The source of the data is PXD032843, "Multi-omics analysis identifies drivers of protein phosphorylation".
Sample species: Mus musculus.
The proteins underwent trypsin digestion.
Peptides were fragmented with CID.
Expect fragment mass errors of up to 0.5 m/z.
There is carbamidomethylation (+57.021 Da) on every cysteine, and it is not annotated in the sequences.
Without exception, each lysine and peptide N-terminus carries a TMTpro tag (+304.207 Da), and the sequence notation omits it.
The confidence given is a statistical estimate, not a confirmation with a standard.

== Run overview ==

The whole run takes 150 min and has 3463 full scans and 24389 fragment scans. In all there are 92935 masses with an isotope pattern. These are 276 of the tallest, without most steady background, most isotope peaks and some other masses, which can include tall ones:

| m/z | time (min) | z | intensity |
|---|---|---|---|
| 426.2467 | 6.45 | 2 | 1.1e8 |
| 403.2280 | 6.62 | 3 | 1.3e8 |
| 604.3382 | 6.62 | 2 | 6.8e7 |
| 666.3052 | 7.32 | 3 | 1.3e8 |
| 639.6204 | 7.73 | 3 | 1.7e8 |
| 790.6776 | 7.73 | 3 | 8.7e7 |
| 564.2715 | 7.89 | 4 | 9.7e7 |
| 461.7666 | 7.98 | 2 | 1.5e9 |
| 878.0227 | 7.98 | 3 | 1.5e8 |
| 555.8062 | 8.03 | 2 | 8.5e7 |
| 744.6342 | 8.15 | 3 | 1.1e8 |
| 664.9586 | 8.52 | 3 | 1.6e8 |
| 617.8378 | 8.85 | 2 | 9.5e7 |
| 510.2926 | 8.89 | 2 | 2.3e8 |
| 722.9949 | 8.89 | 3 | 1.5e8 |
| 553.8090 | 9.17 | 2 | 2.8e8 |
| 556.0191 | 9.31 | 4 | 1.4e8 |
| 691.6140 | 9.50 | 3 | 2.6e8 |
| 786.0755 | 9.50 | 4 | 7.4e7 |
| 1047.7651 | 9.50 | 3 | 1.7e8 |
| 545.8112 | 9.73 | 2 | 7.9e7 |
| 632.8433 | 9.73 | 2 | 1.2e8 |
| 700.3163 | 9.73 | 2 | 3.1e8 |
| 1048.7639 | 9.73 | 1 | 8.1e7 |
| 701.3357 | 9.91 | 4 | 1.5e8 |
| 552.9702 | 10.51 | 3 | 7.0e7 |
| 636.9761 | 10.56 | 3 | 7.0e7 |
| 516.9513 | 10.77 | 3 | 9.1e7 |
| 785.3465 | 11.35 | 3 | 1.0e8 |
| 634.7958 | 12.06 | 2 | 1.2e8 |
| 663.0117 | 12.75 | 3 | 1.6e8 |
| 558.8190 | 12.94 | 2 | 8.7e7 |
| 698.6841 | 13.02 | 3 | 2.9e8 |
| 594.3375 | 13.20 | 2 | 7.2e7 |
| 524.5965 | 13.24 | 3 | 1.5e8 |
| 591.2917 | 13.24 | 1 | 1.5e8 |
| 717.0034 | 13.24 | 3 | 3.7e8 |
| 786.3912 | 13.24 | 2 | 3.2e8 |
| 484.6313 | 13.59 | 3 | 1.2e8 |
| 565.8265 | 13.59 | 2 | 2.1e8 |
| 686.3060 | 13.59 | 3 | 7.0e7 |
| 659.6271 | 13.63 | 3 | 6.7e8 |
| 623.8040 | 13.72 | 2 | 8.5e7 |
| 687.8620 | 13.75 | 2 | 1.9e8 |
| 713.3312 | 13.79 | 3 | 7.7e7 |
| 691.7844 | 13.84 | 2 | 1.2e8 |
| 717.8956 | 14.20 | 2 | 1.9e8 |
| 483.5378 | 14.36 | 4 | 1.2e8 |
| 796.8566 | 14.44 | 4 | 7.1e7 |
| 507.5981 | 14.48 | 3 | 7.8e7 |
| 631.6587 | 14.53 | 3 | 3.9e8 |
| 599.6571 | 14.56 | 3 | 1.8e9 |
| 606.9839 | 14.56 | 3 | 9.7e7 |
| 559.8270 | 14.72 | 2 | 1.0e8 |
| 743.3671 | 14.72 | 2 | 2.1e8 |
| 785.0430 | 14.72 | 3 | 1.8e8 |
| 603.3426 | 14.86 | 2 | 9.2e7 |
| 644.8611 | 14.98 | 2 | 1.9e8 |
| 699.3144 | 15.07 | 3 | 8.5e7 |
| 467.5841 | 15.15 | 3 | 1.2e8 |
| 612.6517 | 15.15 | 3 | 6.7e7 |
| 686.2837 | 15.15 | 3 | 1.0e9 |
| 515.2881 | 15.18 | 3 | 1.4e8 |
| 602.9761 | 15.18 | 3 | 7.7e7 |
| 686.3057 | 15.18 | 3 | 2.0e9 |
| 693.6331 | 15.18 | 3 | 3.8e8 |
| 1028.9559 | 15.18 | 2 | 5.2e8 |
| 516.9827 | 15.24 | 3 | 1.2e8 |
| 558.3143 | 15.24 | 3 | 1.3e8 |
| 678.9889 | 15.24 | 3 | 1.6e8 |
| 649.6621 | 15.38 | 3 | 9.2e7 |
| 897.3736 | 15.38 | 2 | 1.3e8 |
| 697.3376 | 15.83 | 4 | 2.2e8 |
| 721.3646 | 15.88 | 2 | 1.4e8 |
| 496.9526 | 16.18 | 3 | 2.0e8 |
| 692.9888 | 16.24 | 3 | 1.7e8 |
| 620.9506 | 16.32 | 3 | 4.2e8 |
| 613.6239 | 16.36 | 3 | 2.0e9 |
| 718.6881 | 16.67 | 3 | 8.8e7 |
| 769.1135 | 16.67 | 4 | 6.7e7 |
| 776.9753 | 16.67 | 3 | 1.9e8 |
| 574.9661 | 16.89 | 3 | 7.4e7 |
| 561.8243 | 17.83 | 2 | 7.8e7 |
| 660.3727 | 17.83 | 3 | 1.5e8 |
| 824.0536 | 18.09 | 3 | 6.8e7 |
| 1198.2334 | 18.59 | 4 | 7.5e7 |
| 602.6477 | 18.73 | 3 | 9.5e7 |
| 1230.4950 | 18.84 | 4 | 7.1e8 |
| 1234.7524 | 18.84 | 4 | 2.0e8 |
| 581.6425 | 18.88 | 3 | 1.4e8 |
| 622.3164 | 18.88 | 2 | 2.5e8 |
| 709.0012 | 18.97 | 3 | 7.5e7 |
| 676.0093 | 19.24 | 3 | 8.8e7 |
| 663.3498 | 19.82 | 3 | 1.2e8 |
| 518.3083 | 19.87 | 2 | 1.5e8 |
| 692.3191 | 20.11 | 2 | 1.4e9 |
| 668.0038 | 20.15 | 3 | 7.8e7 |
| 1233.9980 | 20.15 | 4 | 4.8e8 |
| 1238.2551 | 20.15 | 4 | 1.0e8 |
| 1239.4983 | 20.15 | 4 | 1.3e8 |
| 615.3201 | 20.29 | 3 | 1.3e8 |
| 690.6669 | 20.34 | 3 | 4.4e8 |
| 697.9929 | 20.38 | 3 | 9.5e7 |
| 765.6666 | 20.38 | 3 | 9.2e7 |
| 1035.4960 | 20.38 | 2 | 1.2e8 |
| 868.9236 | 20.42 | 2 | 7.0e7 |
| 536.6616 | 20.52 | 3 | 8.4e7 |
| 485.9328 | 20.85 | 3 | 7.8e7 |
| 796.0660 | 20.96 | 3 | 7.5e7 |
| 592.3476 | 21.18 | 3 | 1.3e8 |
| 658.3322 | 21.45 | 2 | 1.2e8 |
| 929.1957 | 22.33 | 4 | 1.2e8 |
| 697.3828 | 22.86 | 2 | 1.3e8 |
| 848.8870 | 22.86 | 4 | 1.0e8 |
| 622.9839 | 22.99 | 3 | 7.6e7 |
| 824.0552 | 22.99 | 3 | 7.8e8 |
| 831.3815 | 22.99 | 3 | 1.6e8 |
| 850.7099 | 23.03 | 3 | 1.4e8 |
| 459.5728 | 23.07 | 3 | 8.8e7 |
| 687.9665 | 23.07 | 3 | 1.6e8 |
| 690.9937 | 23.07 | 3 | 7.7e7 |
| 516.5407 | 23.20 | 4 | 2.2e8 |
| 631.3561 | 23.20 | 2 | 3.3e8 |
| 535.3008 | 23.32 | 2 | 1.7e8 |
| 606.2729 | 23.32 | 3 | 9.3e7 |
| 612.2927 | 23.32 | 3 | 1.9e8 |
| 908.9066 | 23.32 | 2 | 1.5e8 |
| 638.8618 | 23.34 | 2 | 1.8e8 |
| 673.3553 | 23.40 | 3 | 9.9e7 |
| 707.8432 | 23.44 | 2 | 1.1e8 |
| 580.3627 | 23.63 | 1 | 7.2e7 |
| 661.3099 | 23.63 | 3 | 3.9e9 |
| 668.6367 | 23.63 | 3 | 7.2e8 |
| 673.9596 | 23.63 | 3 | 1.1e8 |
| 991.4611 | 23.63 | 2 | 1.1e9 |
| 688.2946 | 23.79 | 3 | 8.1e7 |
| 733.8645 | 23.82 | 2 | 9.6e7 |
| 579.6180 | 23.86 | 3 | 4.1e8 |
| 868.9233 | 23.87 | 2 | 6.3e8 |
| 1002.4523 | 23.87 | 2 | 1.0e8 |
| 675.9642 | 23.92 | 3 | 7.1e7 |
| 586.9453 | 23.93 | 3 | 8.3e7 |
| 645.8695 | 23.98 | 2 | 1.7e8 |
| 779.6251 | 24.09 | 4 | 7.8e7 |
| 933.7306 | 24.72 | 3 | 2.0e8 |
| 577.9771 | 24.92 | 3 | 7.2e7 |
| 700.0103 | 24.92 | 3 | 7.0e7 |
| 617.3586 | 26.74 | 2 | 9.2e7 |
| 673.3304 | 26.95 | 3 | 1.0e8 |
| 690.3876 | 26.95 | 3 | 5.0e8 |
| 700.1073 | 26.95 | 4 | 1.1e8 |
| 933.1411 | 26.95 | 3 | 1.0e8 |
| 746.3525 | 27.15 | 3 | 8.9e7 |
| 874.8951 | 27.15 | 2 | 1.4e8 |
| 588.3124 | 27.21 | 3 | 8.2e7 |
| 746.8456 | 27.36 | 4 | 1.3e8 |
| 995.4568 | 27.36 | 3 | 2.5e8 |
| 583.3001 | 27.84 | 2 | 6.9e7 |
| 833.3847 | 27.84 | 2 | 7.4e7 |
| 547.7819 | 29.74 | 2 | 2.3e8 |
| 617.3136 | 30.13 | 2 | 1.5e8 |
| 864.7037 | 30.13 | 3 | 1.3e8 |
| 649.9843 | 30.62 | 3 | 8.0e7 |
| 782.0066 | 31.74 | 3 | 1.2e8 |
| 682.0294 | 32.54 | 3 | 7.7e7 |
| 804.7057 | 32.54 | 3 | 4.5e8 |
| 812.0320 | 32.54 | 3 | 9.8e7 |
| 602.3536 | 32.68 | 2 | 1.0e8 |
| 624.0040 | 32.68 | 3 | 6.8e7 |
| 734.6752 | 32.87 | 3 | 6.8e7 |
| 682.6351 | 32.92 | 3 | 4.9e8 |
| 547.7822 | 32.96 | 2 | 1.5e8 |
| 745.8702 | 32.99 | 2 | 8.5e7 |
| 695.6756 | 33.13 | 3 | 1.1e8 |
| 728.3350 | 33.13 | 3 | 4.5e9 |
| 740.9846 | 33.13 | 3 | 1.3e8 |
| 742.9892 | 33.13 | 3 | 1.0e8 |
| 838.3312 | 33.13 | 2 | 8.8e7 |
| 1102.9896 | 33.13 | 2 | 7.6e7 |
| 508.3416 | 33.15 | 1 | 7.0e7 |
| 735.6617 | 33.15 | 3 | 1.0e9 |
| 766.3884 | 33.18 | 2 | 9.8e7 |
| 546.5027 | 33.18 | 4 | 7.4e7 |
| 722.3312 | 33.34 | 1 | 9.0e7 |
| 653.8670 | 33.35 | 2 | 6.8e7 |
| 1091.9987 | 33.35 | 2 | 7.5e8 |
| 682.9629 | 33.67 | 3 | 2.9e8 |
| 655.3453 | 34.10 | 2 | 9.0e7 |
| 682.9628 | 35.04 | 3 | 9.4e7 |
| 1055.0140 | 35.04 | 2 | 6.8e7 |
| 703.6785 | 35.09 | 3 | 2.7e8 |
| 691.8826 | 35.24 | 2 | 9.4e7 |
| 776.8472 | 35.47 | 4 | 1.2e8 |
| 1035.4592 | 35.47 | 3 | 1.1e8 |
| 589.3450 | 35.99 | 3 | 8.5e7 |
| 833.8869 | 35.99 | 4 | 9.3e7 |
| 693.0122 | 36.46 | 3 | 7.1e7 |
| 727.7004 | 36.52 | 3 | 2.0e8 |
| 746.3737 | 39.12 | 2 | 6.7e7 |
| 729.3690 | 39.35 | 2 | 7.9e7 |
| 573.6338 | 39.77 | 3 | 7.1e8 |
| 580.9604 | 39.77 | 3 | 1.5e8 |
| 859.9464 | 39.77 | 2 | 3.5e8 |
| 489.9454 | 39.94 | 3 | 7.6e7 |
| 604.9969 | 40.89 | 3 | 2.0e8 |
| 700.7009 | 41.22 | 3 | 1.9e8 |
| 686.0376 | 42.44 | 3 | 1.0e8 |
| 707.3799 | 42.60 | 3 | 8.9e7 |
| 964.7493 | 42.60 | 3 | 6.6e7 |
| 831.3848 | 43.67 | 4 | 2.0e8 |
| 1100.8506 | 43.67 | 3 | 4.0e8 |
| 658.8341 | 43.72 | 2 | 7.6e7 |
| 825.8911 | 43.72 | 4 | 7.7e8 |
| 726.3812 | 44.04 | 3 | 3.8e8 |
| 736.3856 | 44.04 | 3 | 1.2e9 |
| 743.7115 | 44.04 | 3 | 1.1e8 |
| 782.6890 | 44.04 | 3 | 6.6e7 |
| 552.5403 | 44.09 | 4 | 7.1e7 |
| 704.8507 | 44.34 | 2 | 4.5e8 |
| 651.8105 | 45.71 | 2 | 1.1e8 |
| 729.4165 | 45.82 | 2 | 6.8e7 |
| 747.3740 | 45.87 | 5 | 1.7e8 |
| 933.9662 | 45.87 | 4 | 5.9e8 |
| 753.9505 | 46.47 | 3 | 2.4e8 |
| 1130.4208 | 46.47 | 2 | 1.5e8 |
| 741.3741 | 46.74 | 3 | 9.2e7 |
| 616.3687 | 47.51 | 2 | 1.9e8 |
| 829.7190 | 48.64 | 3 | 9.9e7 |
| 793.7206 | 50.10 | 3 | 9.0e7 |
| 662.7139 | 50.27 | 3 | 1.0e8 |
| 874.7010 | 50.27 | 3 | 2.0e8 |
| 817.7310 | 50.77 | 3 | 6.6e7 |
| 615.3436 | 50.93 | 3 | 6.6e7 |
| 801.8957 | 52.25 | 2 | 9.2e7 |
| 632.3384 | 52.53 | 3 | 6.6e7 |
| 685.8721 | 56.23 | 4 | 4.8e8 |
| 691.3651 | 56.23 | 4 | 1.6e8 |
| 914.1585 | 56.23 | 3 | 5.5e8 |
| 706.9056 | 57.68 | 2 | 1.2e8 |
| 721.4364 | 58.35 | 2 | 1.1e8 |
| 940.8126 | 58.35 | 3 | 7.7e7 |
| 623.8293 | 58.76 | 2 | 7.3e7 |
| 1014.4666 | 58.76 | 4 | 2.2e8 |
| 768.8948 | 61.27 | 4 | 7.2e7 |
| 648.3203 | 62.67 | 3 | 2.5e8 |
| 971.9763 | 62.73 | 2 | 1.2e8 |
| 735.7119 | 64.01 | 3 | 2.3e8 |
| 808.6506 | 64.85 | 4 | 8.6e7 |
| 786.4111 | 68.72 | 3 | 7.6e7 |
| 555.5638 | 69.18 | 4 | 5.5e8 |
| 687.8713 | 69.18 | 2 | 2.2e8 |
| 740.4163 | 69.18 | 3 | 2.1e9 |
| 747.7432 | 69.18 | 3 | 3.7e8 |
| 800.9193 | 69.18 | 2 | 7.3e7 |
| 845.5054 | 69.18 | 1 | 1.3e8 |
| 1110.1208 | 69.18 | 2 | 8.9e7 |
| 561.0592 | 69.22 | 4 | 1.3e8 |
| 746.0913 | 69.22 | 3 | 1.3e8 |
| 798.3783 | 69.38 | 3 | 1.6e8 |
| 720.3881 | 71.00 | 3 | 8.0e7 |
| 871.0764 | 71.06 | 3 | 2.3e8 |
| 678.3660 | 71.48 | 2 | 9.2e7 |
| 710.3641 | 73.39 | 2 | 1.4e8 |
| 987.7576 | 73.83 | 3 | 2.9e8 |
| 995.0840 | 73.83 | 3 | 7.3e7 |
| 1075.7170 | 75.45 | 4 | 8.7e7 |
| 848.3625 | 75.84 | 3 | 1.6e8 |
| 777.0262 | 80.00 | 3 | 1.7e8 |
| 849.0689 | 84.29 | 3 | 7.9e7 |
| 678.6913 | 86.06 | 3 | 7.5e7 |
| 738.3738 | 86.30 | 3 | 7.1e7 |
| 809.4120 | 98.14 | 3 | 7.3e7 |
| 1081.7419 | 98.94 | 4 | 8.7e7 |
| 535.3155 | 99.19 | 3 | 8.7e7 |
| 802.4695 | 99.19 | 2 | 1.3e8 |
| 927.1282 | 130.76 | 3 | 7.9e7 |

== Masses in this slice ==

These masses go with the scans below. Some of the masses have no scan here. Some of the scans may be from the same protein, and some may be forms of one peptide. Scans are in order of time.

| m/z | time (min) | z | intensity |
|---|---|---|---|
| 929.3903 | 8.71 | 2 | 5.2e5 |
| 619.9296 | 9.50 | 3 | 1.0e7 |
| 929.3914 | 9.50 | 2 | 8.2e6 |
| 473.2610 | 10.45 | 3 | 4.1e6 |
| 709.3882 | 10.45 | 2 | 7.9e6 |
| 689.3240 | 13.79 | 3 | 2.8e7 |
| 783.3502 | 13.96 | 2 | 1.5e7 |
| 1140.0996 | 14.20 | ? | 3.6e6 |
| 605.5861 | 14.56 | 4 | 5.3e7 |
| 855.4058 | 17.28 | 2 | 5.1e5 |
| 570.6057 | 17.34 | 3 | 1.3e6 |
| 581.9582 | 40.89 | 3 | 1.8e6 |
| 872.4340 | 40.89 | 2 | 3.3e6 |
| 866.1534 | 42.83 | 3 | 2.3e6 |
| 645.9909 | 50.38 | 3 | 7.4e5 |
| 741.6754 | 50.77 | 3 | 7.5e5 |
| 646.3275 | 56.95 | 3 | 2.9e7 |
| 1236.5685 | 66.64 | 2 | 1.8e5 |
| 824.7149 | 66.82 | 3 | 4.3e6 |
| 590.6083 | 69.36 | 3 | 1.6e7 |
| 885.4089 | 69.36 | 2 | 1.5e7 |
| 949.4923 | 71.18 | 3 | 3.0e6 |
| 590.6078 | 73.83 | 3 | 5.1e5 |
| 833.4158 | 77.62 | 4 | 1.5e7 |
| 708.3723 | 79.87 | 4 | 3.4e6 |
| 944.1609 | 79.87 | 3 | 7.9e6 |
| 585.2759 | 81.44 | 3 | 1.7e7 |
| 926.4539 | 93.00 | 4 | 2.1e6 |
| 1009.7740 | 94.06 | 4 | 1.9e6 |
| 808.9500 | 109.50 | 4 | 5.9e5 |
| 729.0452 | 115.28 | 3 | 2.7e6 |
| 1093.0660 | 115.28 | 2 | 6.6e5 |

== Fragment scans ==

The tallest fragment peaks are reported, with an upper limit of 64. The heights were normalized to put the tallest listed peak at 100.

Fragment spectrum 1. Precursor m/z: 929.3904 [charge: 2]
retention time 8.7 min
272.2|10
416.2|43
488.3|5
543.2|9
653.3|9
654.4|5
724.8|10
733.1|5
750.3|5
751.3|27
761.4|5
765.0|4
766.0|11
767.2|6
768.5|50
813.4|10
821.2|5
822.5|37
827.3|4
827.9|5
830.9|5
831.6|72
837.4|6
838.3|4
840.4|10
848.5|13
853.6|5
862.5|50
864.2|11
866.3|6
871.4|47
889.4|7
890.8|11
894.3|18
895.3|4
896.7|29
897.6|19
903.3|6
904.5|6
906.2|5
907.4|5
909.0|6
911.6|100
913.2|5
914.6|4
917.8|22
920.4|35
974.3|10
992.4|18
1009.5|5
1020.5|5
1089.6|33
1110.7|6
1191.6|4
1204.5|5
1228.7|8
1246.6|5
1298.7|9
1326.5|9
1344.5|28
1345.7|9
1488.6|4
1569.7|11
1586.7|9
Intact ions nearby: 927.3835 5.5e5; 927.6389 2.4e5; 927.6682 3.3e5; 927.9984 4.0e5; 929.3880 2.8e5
Proposed sequence: SGYSS[Phospho]PGSPGT[Phospho]PGSR (prob. 0.65); else SGYS[Phospho]SPGSPGT[Phospho]PGSR (prob. 0.20); else S[Phospho]GYSSPGSPGT[Phospho]PGSR (prob. 0.10)
Assigned peaks under the best match:
y4 416.2
y7-H3PO4 653.3
y14-H2O++ 724.8
y7 751.3
b5-H3PO4 768.5
y8-NH3 821.2
b5-H2O 848.5
b5 866.3
y10-H3PO4 894.3
prec-H2O++ 920.4
y10-H2O 974.3
y10 992.4
b8-H3PO4 1009.5
b7 1020.5
b9 1204.5
y12 1246.6
b11-H3PO4 1344.5
b11-H3PO4 iso1 1345.7

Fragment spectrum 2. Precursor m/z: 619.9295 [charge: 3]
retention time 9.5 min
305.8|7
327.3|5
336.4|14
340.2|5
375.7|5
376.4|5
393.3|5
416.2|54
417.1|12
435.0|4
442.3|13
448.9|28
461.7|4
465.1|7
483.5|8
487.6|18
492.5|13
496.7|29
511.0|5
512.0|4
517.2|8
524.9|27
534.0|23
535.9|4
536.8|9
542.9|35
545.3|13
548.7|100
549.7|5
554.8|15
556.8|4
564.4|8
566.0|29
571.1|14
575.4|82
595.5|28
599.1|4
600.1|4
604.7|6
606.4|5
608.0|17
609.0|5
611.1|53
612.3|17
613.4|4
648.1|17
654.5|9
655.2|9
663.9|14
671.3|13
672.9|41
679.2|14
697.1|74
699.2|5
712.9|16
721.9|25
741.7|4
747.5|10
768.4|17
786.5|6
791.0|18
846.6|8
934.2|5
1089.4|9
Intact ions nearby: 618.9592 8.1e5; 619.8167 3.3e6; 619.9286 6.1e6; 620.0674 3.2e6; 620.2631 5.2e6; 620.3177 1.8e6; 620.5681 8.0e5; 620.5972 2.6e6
Proposed sequence: SGYSS[Phospho]PGS[Phospho]PGTPGSR (prob. 0.90); else SGYS[Phospho]SPGS[Phospho]PGTPGSR (prob. 0.05)
Assigned peaks under the best match:
y7++ 336.4
y4 416.2
y4 iso1 417.1
b7-H3PO4++ 461.7
y10++ 496.7
b7++ 511.0
y5 517.2
b8-H3PO4++ 545.3
b3 612.3
b3 iso1 613.4
y7 or b10++ 671.3
b11-H3PO4++ 672.9
b4 699.2
b11-H2O++ 712.9
b11++ 721.9
b5-H3PO4 768.4

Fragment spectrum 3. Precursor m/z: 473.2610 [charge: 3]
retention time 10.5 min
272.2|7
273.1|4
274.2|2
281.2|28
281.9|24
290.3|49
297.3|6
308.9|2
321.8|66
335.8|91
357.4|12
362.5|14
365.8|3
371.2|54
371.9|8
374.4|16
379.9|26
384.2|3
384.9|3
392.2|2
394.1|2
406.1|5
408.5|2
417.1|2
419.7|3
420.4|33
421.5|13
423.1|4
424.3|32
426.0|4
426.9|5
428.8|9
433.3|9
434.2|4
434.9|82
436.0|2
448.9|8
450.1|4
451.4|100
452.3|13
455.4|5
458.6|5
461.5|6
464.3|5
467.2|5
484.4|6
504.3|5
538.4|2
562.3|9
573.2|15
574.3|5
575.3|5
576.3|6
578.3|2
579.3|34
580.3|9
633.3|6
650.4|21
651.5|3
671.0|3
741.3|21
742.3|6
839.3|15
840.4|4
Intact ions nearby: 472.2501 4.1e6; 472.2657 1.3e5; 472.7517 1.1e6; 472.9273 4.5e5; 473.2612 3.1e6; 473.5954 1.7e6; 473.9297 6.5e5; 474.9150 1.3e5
Proposed sequence: GAAS[Phospho]PAQK (prob. 0.99)
Assigned peaks:
y2++ 290.3
b5-H3PO4++ 335.8
b1 362.5
b6-H3PO4++ 371.2
y4++ 374.4
b6++ 420.4
b2 or y1-H2O 433.3
y1 451.4
y1 iso1 452.3
b3 504.3
y2-NH3 562.3
b4-H3PO4 573.2
b4-H3PO4 iso1 574.3
y2 579.3
y2 iso1 580.3
y3 650.4
y3 iso1 651.5
b6-H3PO4 741.3
b6-H3PO4 iso1 742.3
b6 839.3
b6 iso1 840.4

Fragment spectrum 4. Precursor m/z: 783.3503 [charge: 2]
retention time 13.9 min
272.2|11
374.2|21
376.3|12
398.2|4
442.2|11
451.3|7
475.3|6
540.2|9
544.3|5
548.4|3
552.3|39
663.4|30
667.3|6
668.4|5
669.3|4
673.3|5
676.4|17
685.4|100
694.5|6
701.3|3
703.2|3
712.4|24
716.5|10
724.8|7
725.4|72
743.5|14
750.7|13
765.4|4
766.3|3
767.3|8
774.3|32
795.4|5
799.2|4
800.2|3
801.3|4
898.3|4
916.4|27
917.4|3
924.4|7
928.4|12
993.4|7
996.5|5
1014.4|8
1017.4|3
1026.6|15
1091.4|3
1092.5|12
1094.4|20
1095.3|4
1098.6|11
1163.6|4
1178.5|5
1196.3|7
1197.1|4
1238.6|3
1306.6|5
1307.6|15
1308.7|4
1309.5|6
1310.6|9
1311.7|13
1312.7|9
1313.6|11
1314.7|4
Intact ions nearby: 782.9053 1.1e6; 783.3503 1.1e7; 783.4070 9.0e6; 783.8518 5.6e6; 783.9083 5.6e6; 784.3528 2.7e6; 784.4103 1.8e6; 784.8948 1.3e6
Proposed sequence: S[Phospho]PVVSGDTS[Phospho]PR (prob. 0.95); else S[Phospho]PVVSGDT[Phospho]SPR (prob. 0.05)
Assigned peaks under the best match:
y2 272.2
y4-H3PO4 442.2
y4 540.2
y7-H3PO4 701.3
y6 712.4
b4 767.3
prec-H2O++ 774.3
y7 799.2
y8 898.3
b7-H3PO4 928.4
y10-H3PO4 996.5
b7 1026.6
y10 1094.4
y10 iso1 1095.3

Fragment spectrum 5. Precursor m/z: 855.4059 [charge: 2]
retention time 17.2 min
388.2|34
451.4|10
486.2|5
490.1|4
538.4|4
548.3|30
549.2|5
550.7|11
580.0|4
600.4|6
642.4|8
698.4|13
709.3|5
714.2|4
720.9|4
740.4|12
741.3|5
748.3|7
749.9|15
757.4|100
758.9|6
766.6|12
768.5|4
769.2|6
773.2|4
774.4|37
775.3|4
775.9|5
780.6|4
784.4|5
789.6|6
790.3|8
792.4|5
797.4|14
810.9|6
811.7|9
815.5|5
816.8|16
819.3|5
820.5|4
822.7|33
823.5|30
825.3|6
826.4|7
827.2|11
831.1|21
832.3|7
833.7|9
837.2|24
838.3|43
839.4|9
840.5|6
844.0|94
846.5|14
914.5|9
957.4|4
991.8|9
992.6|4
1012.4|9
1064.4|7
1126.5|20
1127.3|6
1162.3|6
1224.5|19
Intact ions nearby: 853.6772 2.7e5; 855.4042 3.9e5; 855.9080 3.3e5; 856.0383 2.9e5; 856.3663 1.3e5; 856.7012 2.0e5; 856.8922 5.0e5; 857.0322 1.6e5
Proposed sequence: T[Phospho]PDAS[Phospho]PEPK (prob. 0.99)
Assigned peaks:
y4++ 388.2
y1 451.4
b1 486.2
y2 548.3
y2 iso1 549.2
b3-H3PO4 600.4
b3 698.4
y4-NH3 757.4
b4 769.2
y4 774.4
y4 iso1 775.3
b5-H3PO4 838.3
b5-H3PO4 iso1 839.4
prec-H2O++ 846.5
y6-H3PO4 914.5
y6 1012.4
b7-H3PO4 1064.4
y8-H3PO4 1126.5
y8-H3PO4 iso1 1127.3
b7 1162.3
y8 1224.5

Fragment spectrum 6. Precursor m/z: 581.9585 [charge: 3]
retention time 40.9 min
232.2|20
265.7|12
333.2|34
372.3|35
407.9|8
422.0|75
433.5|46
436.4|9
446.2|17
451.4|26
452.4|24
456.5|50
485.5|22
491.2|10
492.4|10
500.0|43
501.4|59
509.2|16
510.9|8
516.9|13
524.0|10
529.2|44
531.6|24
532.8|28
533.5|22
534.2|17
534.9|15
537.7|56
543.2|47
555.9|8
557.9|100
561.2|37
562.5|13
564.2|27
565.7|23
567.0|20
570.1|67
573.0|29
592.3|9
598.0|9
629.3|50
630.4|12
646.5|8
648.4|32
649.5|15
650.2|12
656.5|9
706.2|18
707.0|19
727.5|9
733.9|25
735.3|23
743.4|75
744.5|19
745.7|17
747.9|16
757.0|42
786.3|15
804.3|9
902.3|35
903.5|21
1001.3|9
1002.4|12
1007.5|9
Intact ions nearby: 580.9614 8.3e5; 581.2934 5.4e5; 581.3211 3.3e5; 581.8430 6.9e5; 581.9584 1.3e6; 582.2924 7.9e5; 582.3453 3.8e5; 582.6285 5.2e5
Proposed sequence: GAPVNVS[Phospho]SSDLTGR (prob. 0.90); else GAPVNVSS[Phospho]SDLTGR (prob. 0.10)
Assigned peaks under the best match:
y2 232.2
y3 333.2
y4 446.2
b7-H3PO4++ 456.5
b8-H3PO4++ 500.0
y9++ 501.4
y10-H3PO4++ 509.2
b9-H3PO4++ or y5-H2O 543.2
y10++ 557.9
y5 561.2
b9++ 592.3
b4 629.3
b4 iso1 630.4
y6 648.4
y6 iso1 649.5
y12++ 656.5
b11++ 706.2
y7 735.3
b5 743.4
b5 iso1 744.5
b12++ 757.0
y8-H3PO4 804.3
y8 902.3
y9 1001.3

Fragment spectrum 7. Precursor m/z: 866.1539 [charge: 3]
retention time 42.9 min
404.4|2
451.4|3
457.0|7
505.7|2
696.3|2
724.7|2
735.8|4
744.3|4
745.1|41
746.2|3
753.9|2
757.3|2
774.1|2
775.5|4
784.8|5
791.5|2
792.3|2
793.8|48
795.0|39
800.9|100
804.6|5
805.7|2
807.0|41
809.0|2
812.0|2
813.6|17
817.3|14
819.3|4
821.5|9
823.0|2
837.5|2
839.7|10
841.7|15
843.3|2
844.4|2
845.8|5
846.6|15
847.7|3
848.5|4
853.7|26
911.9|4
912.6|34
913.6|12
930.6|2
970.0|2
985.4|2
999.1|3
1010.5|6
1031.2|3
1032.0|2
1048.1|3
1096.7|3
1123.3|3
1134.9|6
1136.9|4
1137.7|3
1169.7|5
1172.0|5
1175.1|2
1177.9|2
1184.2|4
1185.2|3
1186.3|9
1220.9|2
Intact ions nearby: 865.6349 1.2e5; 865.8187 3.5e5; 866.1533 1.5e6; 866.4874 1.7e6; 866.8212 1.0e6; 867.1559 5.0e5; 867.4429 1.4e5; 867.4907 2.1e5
Proposed sequence: VAVVRT[Phospho]PPKS[Phospho]PSASK (prob. 0.70); else VAVVRT[Phospho]PPKSPSAS[Phospho]K (prob. 0.10); else VAVVRT[Phospho]PPKSPS[Phospho]ASK (prob. 0.10)
Assigned peaks under the best match:
b1 404.4
y1 451.4
b6-H3PO4++ 457.0
y9-H3PO4++ or y8++ 745.1
y5-H2O 775.5
y9++ 793.8
b10-H3PO4++ 853.7
b6-H3PO4 912.6
b6-H3PO4 iso1 913.6
b6 1010.5
y14-H3PO4++ 1048.1

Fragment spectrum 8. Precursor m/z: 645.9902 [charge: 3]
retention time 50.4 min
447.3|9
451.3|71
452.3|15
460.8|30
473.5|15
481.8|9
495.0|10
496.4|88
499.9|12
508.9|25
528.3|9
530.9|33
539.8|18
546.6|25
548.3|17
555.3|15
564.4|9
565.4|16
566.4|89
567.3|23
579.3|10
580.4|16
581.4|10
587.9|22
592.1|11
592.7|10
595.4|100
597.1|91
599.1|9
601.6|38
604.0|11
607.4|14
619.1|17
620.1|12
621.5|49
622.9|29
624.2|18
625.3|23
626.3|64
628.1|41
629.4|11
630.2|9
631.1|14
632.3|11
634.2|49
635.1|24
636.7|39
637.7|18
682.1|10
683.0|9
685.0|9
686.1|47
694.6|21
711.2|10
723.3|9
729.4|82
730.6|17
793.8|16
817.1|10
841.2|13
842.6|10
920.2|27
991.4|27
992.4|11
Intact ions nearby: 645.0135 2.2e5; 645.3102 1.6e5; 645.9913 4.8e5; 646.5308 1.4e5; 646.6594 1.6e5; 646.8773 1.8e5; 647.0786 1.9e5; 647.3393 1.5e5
Proposed sequence: SYS[Phospho]VVASEYDK (prob. 0.55); else S[Phospho]YSVVASEYDK (prob. 0.45)
Assigned peaks under the best match:
b6-H3PO4++ 447.3
y1 451.3
y1 iso1 452.3
b5++ 460.8
y5++ 473.5
b6++ 496.4
y6++ 508.9
b7-H2O++ 530.9
b7++ 539.8
b2 555.3
y2 566.4
y2 iso1 567.3
b8-H2O++ 595.4
b9++ 686.1
b10-H3PO4++ 694.6
y3 729.4
y3 iso1 730.6

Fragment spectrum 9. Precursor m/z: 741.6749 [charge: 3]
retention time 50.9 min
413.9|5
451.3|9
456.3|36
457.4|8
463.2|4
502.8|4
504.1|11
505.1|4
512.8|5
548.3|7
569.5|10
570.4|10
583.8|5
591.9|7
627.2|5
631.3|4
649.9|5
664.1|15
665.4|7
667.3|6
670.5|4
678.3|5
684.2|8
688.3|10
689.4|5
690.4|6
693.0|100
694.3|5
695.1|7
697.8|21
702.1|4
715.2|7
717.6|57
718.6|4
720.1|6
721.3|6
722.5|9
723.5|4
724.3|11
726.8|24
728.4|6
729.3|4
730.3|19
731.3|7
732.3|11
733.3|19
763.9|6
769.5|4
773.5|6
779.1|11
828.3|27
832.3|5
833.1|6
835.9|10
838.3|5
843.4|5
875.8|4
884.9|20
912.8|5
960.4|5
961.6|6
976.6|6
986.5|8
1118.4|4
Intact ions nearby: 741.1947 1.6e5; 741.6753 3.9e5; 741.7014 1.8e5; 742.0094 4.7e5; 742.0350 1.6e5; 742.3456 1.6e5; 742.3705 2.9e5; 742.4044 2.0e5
Proposed sequence: EDDPAQDS[Phospho]GPEELPLAR (prob. 0.90)
Assigned peaks:
y4 456.3
y4 iso1 457.4
y5 569.5
b3 664.1
y13++ 732.3
a4 733.3
b12-H3PO4++ 779.1
b12++ 828.3
b5 832.3
b6 960.4

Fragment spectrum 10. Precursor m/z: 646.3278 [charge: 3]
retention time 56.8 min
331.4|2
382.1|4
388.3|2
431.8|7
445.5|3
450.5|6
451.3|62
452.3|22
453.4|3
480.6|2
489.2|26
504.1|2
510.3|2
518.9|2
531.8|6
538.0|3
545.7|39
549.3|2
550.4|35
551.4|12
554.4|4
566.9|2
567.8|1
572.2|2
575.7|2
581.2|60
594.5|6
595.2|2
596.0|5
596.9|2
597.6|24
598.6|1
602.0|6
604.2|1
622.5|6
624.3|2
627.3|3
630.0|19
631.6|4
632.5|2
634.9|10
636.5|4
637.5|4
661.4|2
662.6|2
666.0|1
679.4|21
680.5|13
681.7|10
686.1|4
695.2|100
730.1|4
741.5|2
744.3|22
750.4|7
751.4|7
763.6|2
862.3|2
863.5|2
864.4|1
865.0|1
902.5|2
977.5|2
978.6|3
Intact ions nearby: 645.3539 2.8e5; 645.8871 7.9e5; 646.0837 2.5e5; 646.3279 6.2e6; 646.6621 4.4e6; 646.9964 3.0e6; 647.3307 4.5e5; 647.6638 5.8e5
Proposed sequence: CGINIDLS[Phospho]DNK (prob. 0.65); else anything else (prob. 0.35)
Assigned peaks:
y1 451.3
y1 iso1 452.3
b6++ or y6-H3PO4++ 489.2
b7++ 545.7
b10-H3PO4++ 695.2
b10++ 744.3

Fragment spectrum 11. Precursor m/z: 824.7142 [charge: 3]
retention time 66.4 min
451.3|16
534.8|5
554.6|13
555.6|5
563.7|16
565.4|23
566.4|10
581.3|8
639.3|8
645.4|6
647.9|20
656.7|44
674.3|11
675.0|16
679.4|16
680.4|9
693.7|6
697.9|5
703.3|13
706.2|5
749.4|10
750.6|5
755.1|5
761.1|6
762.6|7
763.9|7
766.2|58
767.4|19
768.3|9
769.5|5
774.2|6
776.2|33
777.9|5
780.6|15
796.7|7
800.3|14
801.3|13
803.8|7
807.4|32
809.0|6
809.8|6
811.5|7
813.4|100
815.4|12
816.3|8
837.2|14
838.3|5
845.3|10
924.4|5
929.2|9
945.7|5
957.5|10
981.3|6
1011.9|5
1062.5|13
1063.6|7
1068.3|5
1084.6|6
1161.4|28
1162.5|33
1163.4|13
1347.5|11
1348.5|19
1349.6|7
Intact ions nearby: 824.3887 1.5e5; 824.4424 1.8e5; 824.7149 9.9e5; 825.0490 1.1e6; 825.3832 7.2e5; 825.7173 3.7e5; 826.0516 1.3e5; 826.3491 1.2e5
Proposed sequence: SSDS[Phospho]WDVWGSGSASNNK (prob. 0.40); else SS[Phospho]DSWDVWGSGSASNNK (prob. 0.40); else S[Phospho]SDSWDVWGSGSASNNK (prob. 0.15)
Assigned peaks under the best match:
y1 451.3
y8++ 534.8
y9++ 563.7
y2 565.4
y10++ 656.7
b8++ 674.3
y3 679.4
y3 iso1 680.4
b9-H2O++ 693.7
b9++ 703.3
y11++ 706.2
y4-NH3 749.4
y4-NH3 iso1 750.6
b4 761.1
y4 or b11-H2O++ 766.2
y5 837.2
y5 iso1 838.3
y6 924.4
b5-H2O 929.2
b6 1062.5
y8 1068.3
b7 1161.4
b8 1347.5

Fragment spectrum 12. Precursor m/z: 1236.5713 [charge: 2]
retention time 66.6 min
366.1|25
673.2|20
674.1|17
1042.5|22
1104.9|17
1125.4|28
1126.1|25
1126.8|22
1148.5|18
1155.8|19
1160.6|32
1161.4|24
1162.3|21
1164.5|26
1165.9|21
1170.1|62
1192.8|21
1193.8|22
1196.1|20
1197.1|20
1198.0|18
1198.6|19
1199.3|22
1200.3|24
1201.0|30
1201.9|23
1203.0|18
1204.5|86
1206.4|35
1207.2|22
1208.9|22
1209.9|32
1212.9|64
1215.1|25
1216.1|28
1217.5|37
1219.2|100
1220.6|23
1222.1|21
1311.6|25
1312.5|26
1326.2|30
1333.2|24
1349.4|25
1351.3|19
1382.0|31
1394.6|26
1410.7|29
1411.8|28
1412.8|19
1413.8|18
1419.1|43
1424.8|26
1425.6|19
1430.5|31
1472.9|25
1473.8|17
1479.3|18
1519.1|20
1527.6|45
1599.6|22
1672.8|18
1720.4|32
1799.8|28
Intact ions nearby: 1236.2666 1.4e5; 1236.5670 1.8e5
Proposed sequence: S[Phospho]SDSWDVWGSGSASNNK (prob. 0.45); else SS[Phospho]DSWDVWGSGSASNNK (prob. 0.25); else SSDS[Phospho]WDVWGSGSASNNK (prob. 0.20)
Assigned peaks under the best match:
y9 1125.4
y10 1311.6
y10 iso1 1312.5
y11 1410.7
y11 iso1 1411.8

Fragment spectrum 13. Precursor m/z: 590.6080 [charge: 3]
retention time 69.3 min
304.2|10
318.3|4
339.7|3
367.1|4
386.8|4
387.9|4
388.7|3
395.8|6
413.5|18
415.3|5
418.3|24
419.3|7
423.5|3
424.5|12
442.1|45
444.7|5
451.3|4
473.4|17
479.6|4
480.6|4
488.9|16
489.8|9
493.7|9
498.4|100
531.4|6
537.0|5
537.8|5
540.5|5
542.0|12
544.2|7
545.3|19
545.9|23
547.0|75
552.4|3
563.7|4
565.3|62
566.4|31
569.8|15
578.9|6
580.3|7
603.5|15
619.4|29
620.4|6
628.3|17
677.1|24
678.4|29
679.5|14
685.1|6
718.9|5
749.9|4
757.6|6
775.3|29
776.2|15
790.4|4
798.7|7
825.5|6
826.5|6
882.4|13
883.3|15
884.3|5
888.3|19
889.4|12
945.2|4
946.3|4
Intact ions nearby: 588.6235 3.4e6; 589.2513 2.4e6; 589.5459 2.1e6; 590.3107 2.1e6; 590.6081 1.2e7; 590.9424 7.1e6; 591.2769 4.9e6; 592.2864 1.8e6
Proposed sequence: SS[Phospho]SELGM[Oxidation]IFNER (prob. 0.40); else SSS[Phospho]ELGM[Oxidation]IFNER (prob. 0.30); else S[Phospho]SSELGM[Oxidation]IFNER (prob. 0.25)
Assigned peaks under the best match:
y2 304.2
y6++ 413.5
y3 418.3
y3 iso1 419.3
b6-H3PO4++ 424.5
y7++ 442.1
b6++ 473.4
y8++ 498.4
b7++ 547.0
y4 565.3
b8++ 603.5
b3-H2O or b9-H3PO4++ 628.3
b9++ 677.1
y5 678.4
y5 iso1 679.5
b4 775.3
b4 iso1 776.2
b5-H3PO4 790.4
y6 825.5
y7 882.4
b5 888.3
b5 iso1 889.4

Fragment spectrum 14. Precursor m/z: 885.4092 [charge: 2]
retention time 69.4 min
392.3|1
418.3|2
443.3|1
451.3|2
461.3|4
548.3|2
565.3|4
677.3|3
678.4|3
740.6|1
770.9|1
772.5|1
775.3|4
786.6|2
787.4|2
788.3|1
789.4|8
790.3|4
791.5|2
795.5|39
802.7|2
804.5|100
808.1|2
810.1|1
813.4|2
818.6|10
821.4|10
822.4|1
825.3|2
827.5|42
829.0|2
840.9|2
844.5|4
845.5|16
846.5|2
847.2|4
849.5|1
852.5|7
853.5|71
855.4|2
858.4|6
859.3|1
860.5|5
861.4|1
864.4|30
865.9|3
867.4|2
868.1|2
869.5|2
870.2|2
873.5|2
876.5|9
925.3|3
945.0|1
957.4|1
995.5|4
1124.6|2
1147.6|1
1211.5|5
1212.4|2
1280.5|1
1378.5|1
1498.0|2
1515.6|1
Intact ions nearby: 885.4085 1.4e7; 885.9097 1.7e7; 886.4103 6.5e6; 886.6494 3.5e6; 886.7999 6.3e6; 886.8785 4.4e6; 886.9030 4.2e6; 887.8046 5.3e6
Proposed sequence: SS[Phospho]SELGM[Oxidation]IFNER (prob. 0.80); else SSS[Phospho]ELGM[Oxidation]IFNER (prob. 0.05); else anything else (prob. 0.15)
Assigned peaks under the best match:
y3 418.3
b2-H3PO4 461.3
y4 565.3
b4-H3PO4 677.3
y5 678.4
b4 775.3
a5 860.5
prec-H2O++ 876.5
y8 995.5
y10 1211.5
y10 iso1 1212.4

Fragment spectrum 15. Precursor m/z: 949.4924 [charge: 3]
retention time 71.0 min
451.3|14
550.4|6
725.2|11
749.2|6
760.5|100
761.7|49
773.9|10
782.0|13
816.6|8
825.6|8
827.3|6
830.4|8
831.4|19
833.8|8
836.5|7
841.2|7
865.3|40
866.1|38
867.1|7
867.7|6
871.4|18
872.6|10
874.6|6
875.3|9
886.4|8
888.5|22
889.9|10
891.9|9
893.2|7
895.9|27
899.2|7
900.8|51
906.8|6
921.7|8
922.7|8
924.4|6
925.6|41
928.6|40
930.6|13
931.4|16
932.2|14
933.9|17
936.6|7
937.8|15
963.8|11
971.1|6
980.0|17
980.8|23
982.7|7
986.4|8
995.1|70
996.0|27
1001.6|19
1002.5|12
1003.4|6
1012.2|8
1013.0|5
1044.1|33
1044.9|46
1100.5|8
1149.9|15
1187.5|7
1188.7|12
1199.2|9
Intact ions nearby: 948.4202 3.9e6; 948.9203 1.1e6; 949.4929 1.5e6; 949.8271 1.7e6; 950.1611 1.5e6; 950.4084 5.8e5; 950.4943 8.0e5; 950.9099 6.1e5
Proposed sequence: STSSAM[Oxidation]GGS[Phospho]HQDLSVIQPIVK (prob. 0.40); else STS[Phospho]SAM[Oxidation]GGSHQDLSVIQPIVK (prob. 0.20); else STSS[Phospho]AM[Oxidation]GGSHQDLSVIQPIVK (prob. 0.20); else ST[Phospho]SSAM[Oxidation]GGSHQDLSVIQPIVK (prob. 0.10)
Assigned peaks under the best match:
y1 451.3
y2 550.4
y4 760.5
b12++ 773.9
b13++ 830.4
y12++ 841.2
y5-NH3 871.4
y5-NH3 iso1 872.6
b15-H3PO4++ 874.6
y5 888.5
b16-H2O++ 971.1
b16++ 980.0
b17-H3PO4++ 995.1
y6 1001.6
y6 iso1 1002.5
b17++ 1044.1
b20-H3PO4++ 1149.9
y8 1187.5

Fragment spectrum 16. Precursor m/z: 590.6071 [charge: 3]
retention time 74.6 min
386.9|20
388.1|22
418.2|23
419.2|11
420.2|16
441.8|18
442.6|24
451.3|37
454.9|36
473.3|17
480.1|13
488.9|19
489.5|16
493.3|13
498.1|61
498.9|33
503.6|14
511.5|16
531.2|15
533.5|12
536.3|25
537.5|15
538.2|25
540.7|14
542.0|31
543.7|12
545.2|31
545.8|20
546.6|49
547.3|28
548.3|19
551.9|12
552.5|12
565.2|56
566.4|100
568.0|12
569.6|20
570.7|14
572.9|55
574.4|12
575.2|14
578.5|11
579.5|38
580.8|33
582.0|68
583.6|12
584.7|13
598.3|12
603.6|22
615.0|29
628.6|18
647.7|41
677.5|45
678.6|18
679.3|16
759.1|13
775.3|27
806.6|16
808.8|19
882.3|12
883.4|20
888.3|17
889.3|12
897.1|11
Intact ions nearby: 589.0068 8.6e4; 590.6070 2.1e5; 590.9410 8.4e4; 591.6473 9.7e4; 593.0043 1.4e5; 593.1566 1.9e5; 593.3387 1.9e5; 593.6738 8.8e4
Proposed sequence: SS[Phospho]SELGM[Oxidation]IFNER (prob. 0.50); else SSS[Phospho]ELGM[Oxidation]IFNER (prob. 0.25); else S[Phospho]SSELGM[Oxidation]IFNER (prob. 0.20)
Assigned peaks under the best match:
y3 418.2
y7++ 441.8
b6++ 473.3
y8++ or b7-H3PO4++ 498.1
a2 531.2
b7++ 546.6
y4 565.2
b4 775.3
y7 882.3
b5 888.3
b5 iso1 889.3

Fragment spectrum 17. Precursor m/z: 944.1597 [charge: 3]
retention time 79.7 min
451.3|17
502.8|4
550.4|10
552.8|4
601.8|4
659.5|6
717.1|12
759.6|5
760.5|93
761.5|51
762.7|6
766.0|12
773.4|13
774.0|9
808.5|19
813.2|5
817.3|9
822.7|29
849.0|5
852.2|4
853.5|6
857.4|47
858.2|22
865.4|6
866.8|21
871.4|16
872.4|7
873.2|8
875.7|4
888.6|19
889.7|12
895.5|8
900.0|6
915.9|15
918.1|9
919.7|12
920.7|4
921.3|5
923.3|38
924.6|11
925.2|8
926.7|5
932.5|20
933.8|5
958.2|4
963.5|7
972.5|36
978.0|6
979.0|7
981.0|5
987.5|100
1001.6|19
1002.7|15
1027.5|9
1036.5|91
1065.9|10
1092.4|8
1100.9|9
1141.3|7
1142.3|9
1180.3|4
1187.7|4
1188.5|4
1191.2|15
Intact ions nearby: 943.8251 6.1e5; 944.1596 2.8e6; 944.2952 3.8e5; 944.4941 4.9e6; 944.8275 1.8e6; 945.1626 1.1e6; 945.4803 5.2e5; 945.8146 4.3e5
Proposed sequence: STSSAMGGS[Phospho]HQDLSVIQPIVK (prob. 0.85); else anything else (prob. 0.15)
Assigned peaks:
y1 451.3
y2 550.4
b11-H3PO4++ 659.5
b12-H3PO4++ 717.1
y4 760.5
y4 iso1 761.5
b12++ 766.0
b13-H3PO4++ 773.4
b13++ 822.7
y13-H3PO4++ 875.7
y5 888.6
y5 iso1 889.7
b16-H3PO4++ 923.3
y13++ 924.6
y15-H3PO4++ 932.5
y6 1001.6
y6 iso1 1002.7
b19-H3PO4++ 1092.4
y7 1100.9
y8 1187.7

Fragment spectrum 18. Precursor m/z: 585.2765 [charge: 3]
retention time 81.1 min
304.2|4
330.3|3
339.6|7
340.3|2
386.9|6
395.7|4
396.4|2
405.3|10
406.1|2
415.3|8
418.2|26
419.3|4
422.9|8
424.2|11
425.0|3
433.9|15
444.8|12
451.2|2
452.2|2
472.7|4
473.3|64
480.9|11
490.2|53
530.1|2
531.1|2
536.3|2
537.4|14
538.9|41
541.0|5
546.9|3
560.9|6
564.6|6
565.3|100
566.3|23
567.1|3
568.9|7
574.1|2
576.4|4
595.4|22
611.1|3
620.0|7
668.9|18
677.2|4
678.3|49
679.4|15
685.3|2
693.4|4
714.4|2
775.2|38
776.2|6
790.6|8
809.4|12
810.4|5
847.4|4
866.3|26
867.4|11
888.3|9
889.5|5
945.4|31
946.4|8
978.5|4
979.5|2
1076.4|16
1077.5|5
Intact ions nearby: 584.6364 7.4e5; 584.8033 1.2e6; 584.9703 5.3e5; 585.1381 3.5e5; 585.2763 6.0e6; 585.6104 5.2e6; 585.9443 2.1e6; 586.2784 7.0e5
Proposed sequence: SS[Phospho]SELGMIFNER (prob. 0.50); else S[Phospho]SSELGMIFNER (prob. 0.30); else SSS[Phospho]ELGMIFNER (prob. 0.15)
Assigned peaks under the best match:
y2 304.2
y6++ 405.3
y3 418.2
y3 iso1 419.3
b6-H3PO4++ 424.2
y7++ 433.9
b5++ 444.8
b6++ 473.3
y8++ 490.2
a2 531.1
b7++ 538.9
y4 565.3
y4 iso1 566.3
b8++ 595.4
b9++ 668.9
y5 678.3
y5 iso1 679.4
b4 775.2
b4 iso1 776.2
y6 809.4
y6 iso1 810.4
b6-H3PO4 847.4
y7 866.3
y7 iso1 867.4
b5 888.3
b6 945.4
b6 iso1 946.4
b7-H3PO4 978.5
b7 1076.4
b7 iso1 1077.5

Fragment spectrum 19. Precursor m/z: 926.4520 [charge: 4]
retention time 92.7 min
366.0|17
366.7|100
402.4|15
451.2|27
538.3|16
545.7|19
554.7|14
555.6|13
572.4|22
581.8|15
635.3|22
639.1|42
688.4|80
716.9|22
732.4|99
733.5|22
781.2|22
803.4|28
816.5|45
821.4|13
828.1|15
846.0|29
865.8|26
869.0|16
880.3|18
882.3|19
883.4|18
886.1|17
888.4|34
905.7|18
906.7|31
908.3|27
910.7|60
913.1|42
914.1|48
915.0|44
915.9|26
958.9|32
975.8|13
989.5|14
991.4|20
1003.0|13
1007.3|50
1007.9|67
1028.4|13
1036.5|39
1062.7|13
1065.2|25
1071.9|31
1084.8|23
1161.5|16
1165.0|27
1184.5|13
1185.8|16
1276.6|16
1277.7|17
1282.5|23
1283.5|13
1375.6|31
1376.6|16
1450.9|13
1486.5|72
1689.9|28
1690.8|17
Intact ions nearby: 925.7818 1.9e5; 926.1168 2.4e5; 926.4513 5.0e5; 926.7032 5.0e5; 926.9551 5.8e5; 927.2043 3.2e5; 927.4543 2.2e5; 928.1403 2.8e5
Proposed sequence: LIDLEDSADVGEQPGEVGYSGS[Phospho]PAEAPPSK (prob. 0.60); else LIDLEDSADVGEQPGEVGYS[Phospho]GSPAEAPPSK (prob. 0.15); else LIDLEDSADVGEQPGEVGY[Phospho]SGSPAEAPPSK (prob. 0.10)
Assigned peaks under the best match:
y4++ 366.7
y5++ 402.4
y1 451.2
y2 538.3
b7++ 545.7
y3 635.3
b10++ 688.4
b11++ 716.9
y4 732.4
y4 iso1 733.5
y5 803.4
y13++ 816.5
b5 888.4
y16++ 958.9
y17++ 1007.9
b17++ 1036.5
b18++ 1065.2
y18++ 1071.9
b8 1161.5
y20++ or y21-H3PO4++ 1165.0
b9 1276.6
b10 1375.6
b10 iso1 1376.6
b25++ 1450.9
b26++ 1486.5
b13 1689.9
b13 iso1 1690.8

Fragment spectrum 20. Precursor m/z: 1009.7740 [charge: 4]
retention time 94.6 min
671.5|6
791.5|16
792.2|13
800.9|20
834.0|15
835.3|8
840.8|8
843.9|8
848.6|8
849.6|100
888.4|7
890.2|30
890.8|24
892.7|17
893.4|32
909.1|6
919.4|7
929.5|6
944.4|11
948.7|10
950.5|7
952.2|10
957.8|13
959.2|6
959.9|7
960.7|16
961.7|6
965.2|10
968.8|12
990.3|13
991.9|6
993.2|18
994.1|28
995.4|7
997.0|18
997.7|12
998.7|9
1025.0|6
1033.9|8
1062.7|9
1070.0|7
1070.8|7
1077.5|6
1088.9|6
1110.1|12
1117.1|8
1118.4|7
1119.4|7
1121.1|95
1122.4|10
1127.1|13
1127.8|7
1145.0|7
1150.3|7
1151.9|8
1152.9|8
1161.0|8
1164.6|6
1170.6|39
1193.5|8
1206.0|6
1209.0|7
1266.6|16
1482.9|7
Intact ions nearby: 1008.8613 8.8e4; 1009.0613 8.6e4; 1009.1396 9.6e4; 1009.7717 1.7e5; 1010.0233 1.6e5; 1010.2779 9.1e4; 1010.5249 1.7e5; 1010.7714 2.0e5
Proposed sequence: ADSSSGGGPVFSSTGILEQGLSPGDSS[Phospho]PPKPK (prob. 0.75); else ADSSSGGGPVFSSTGILEQGLSPGDS[Phospho]SPPKPK (prob. 0.10)
Assigned peaks under the best match:
y6++ 671.5
y9++ or y10-H3PO4++ 800.9
y10++ 849.6
y11++ 893.4
y14-H3PO4++ 993.2
b20++ 1070.0
y29-H3PO4+++ 1121.1
b21++ 1127.1
b11 1266.6

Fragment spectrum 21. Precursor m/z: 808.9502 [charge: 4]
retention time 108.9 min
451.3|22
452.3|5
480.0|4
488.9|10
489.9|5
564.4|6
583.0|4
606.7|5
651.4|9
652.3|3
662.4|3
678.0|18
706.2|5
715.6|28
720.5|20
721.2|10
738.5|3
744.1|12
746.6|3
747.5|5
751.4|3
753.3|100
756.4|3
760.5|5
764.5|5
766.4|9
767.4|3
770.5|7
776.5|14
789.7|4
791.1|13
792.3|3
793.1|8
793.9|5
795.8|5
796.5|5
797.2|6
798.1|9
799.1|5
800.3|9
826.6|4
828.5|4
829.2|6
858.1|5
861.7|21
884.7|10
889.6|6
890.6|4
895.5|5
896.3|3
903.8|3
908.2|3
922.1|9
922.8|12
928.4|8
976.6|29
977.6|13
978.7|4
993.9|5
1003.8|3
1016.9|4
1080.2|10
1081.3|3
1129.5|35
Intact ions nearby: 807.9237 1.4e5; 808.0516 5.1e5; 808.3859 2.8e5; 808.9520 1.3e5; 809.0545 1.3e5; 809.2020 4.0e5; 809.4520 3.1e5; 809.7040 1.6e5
Proposed sequence: QATQFLHKDS[Phospho]ADLLPLDSLK (prob. 0.75); else QAT[Phospho]QFLHKDSADLLPLDSLK (prob. 0.15)
Assigned peaks under the best match:
y1 451.3
y1 iso1 452.3
y6++ 488.9
y2 564.4
y3 651.4
y3 iso1 652.3
b12+++ 678.0
b14+++ 753.3
y4 766.4
y4 iso1 767.4
b17+++ 861.7
y6 976.6
y6 iso1 977.6
b14-H3PO4++ 1080.2
b14++ 1129.5

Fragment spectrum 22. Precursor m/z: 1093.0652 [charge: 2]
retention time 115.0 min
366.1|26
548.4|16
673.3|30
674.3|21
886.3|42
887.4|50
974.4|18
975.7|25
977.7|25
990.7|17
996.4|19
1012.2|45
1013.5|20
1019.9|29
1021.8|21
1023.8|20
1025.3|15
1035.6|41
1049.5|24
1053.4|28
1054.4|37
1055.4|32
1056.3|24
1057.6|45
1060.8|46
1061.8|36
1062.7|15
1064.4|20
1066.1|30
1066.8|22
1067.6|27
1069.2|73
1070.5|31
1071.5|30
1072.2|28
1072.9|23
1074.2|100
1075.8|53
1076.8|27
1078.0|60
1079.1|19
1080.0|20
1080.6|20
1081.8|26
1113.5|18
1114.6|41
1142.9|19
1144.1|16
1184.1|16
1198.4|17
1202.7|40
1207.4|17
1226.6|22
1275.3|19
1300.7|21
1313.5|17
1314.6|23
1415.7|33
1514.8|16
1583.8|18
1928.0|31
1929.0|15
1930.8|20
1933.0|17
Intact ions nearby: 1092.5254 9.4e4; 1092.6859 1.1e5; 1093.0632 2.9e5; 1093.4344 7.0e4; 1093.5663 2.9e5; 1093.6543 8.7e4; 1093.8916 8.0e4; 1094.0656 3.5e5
Proposed sequence: SLSVT[Phospho]SLGGLPVWEAER (prob. 0.40); else SLS[Phospho]VTSLGGLPVWEAER (prob. 0.30); else S[Phospho]LSVTSLGGLPVWEAER (prob. 0.20); else anything else (prob. 0.10)
Assigned peaks under the best match:
y10-H2O++ 548.4
b4-H2O or y5-NH3 673.3
y7 886.3
b7-H3PO4 974.4
y10 1113.5
y11 1226.6
y12 1313.5
b13-H3PO4 1583.8

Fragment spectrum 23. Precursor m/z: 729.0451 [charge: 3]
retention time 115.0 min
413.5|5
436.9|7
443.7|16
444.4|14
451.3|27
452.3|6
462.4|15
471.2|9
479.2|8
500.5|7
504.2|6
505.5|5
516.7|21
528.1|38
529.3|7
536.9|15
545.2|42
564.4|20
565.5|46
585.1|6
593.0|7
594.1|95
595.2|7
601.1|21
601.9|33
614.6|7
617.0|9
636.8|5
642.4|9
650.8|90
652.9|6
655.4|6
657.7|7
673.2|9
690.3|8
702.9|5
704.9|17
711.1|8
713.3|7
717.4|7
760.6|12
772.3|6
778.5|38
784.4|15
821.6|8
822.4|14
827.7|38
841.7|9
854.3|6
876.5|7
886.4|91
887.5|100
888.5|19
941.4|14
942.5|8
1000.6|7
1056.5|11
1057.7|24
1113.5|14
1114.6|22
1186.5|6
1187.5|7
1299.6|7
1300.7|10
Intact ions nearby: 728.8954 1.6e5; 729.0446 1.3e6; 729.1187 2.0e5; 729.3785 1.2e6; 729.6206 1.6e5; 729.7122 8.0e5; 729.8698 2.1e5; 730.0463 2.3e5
Proposed sequence: SLS[Phospho]VTSLGGLPVWEAER (prob. 0.45); else S[Phospho]LSVTSLGGLPVWEAER (prob. 0.15); else SLSVT[Phospho]SLGGLPVWEAER (prob. 0.15); else SLSVTS[Phospho]LGGLPVWEAER (prob. 0.15)
Assigned peaks under the best match:
y7++ 443.7
y8++ 500.5
y4 504.2
b2 505.5
b8-H3PO4++ 516.7
b7++ 536.9
b9-H3PO4++ 545.2
b8++ 565.5
b9++ 594.1
b10++ 650.8
y5-NH3 or b4-H3PO4 673.2
y5 690.3
y6-NH3 772.3
b13++ 841.7
y7 886.4
b15++ or b6-H2O 941.4
y9 1056.5
y10 1113.5
b9 1186.5
b10 1299.6

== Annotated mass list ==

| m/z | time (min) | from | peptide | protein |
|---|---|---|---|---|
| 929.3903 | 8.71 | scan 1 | SGYSS[Phospho]PGSPGT[Phospho]PGSR (site uncertain) | Mapt |
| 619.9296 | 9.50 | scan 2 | SGYSS[Phospho]PGS[Phospho]PGTPGSR (site uncertain) | Mapt |
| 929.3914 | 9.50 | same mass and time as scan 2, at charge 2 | SGYSS[Phospho]PGS[Phospho]PGTPGSR (site uncertain) | Mapt |
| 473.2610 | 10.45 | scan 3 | GAAS[Phospho]PAQK | Mapt |
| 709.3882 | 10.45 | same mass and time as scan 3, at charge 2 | GAAS[Phospho]PAQK | Mapt |
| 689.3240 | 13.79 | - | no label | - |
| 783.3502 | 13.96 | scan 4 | S[Phospho]PVVSGDTS[Phospho]PR (site uncertain) | Mapt |
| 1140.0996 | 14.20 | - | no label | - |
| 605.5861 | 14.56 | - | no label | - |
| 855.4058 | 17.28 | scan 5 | T[Phospho]PDAS[Phospho]PEPK | Psmd1 |
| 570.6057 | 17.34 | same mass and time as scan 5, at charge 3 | T[Phospho]PDAS[Phospho]PEPK | Psmd1 |
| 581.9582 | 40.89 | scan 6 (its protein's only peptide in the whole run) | GAPVNVS[Phospho]SSDLTGR (site uncertain) | Csnk1d (rests on one peptide) |
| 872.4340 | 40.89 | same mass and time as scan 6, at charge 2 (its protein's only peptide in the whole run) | GAPVNVS[Phospho]SSDLTGR (site uncertain) | Csnk1d (rests on one peptide) |
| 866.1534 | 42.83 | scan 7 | VAVVRT[Phospho]PPKS[Phospho]PSASK (site uncertain) | Mapt |
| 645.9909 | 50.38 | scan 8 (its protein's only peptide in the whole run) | SYS[Phospho]VVASEYDK (site uncertain) | Mycbp2 (rests on one peptide) |
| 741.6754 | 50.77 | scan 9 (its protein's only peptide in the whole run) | EDDPAQDS[Phospho]GPEELPLAR | Rb1 (rests on one peptide) |
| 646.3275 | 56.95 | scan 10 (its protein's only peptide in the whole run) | CGINIDLS[Phospho]DNK (uncertain) | Uty, if the peptide is right (rests on one peptide) |
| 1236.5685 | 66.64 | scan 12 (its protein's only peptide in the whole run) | S[Phospho]SDSWDVWGSGSASNNK (site uncertain) | Arfgap1 (rests on one peptide) |
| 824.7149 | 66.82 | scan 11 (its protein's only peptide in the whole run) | SSDS[Phospho]WDVWGSGSASNNK (site uncertain) | Arfgap1 (rests on one peptide) |
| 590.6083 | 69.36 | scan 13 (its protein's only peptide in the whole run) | SS[Phospho]SELGM[Oxidation]IFNER (site uncertain) | Galnt11 (rests on one peptide) |
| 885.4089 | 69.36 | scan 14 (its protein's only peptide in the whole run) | SS[Phospho]SELGM[Oxidation]IFNER (site uncertain) | Galnt11 (rests on one peptide) |
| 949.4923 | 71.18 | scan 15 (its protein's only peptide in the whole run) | STSSAM[Oxidation]GGS[Phospho]HQDLSVIQPIVK (site uncertain) | Rab3ip (rests on one peptide) |
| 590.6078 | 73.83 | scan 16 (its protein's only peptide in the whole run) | SS[Phospho]SELGM[Oxidation]IFNER (site uncertain) | Galnt11 (rests on one peptide) |
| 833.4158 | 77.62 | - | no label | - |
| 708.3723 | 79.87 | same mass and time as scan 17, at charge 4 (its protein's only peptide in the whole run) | STSSAMGGS[Phospho]HQDLSVIQPIVK | Rab3ip (rests on one peptide) |
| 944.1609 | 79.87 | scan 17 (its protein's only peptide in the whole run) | STSSAMGGS[Phospho]HQDLSVIQPIVK | Rab3ip (rests on one peptide) |
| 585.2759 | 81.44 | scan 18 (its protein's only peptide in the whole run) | SS[Phospho]SELGMIFNER (site uncertain) | Galnt11 (rests on one peptide) |
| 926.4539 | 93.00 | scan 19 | LIDLEDSADVGEQPGEVGYSGS[Phospho]PAEAPPSK (site uncertain) | Reps1 |
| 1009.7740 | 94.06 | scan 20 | ADSSSGGGPVFSSTGILEQGLSPGDSS[Phospho]PPKPK (site uncertain) | Arhgap17 |
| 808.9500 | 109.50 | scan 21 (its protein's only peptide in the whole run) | QATQFLHKDS[Phospho]ADLLPLDSLK (site uncertain) | Nrip2 (rests on one peptide) |
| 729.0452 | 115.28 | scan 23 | SLS[Phospho]VTSLGGLPVWEAER (site uncertain) | Gys2 |
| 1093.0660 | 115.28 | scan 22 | SLSVT[Phospho]SLGGLPVWEAER (site uncertain) | Gys2 |

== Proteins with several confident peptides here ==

- Scans 1, 2, 3, 4 and 7: 4 peptides of Microtubule-associated protein tau (Mapt, P10637). These scans cover residues 448-455, 487-501, 518-532 and 688-698 of its 733 residues.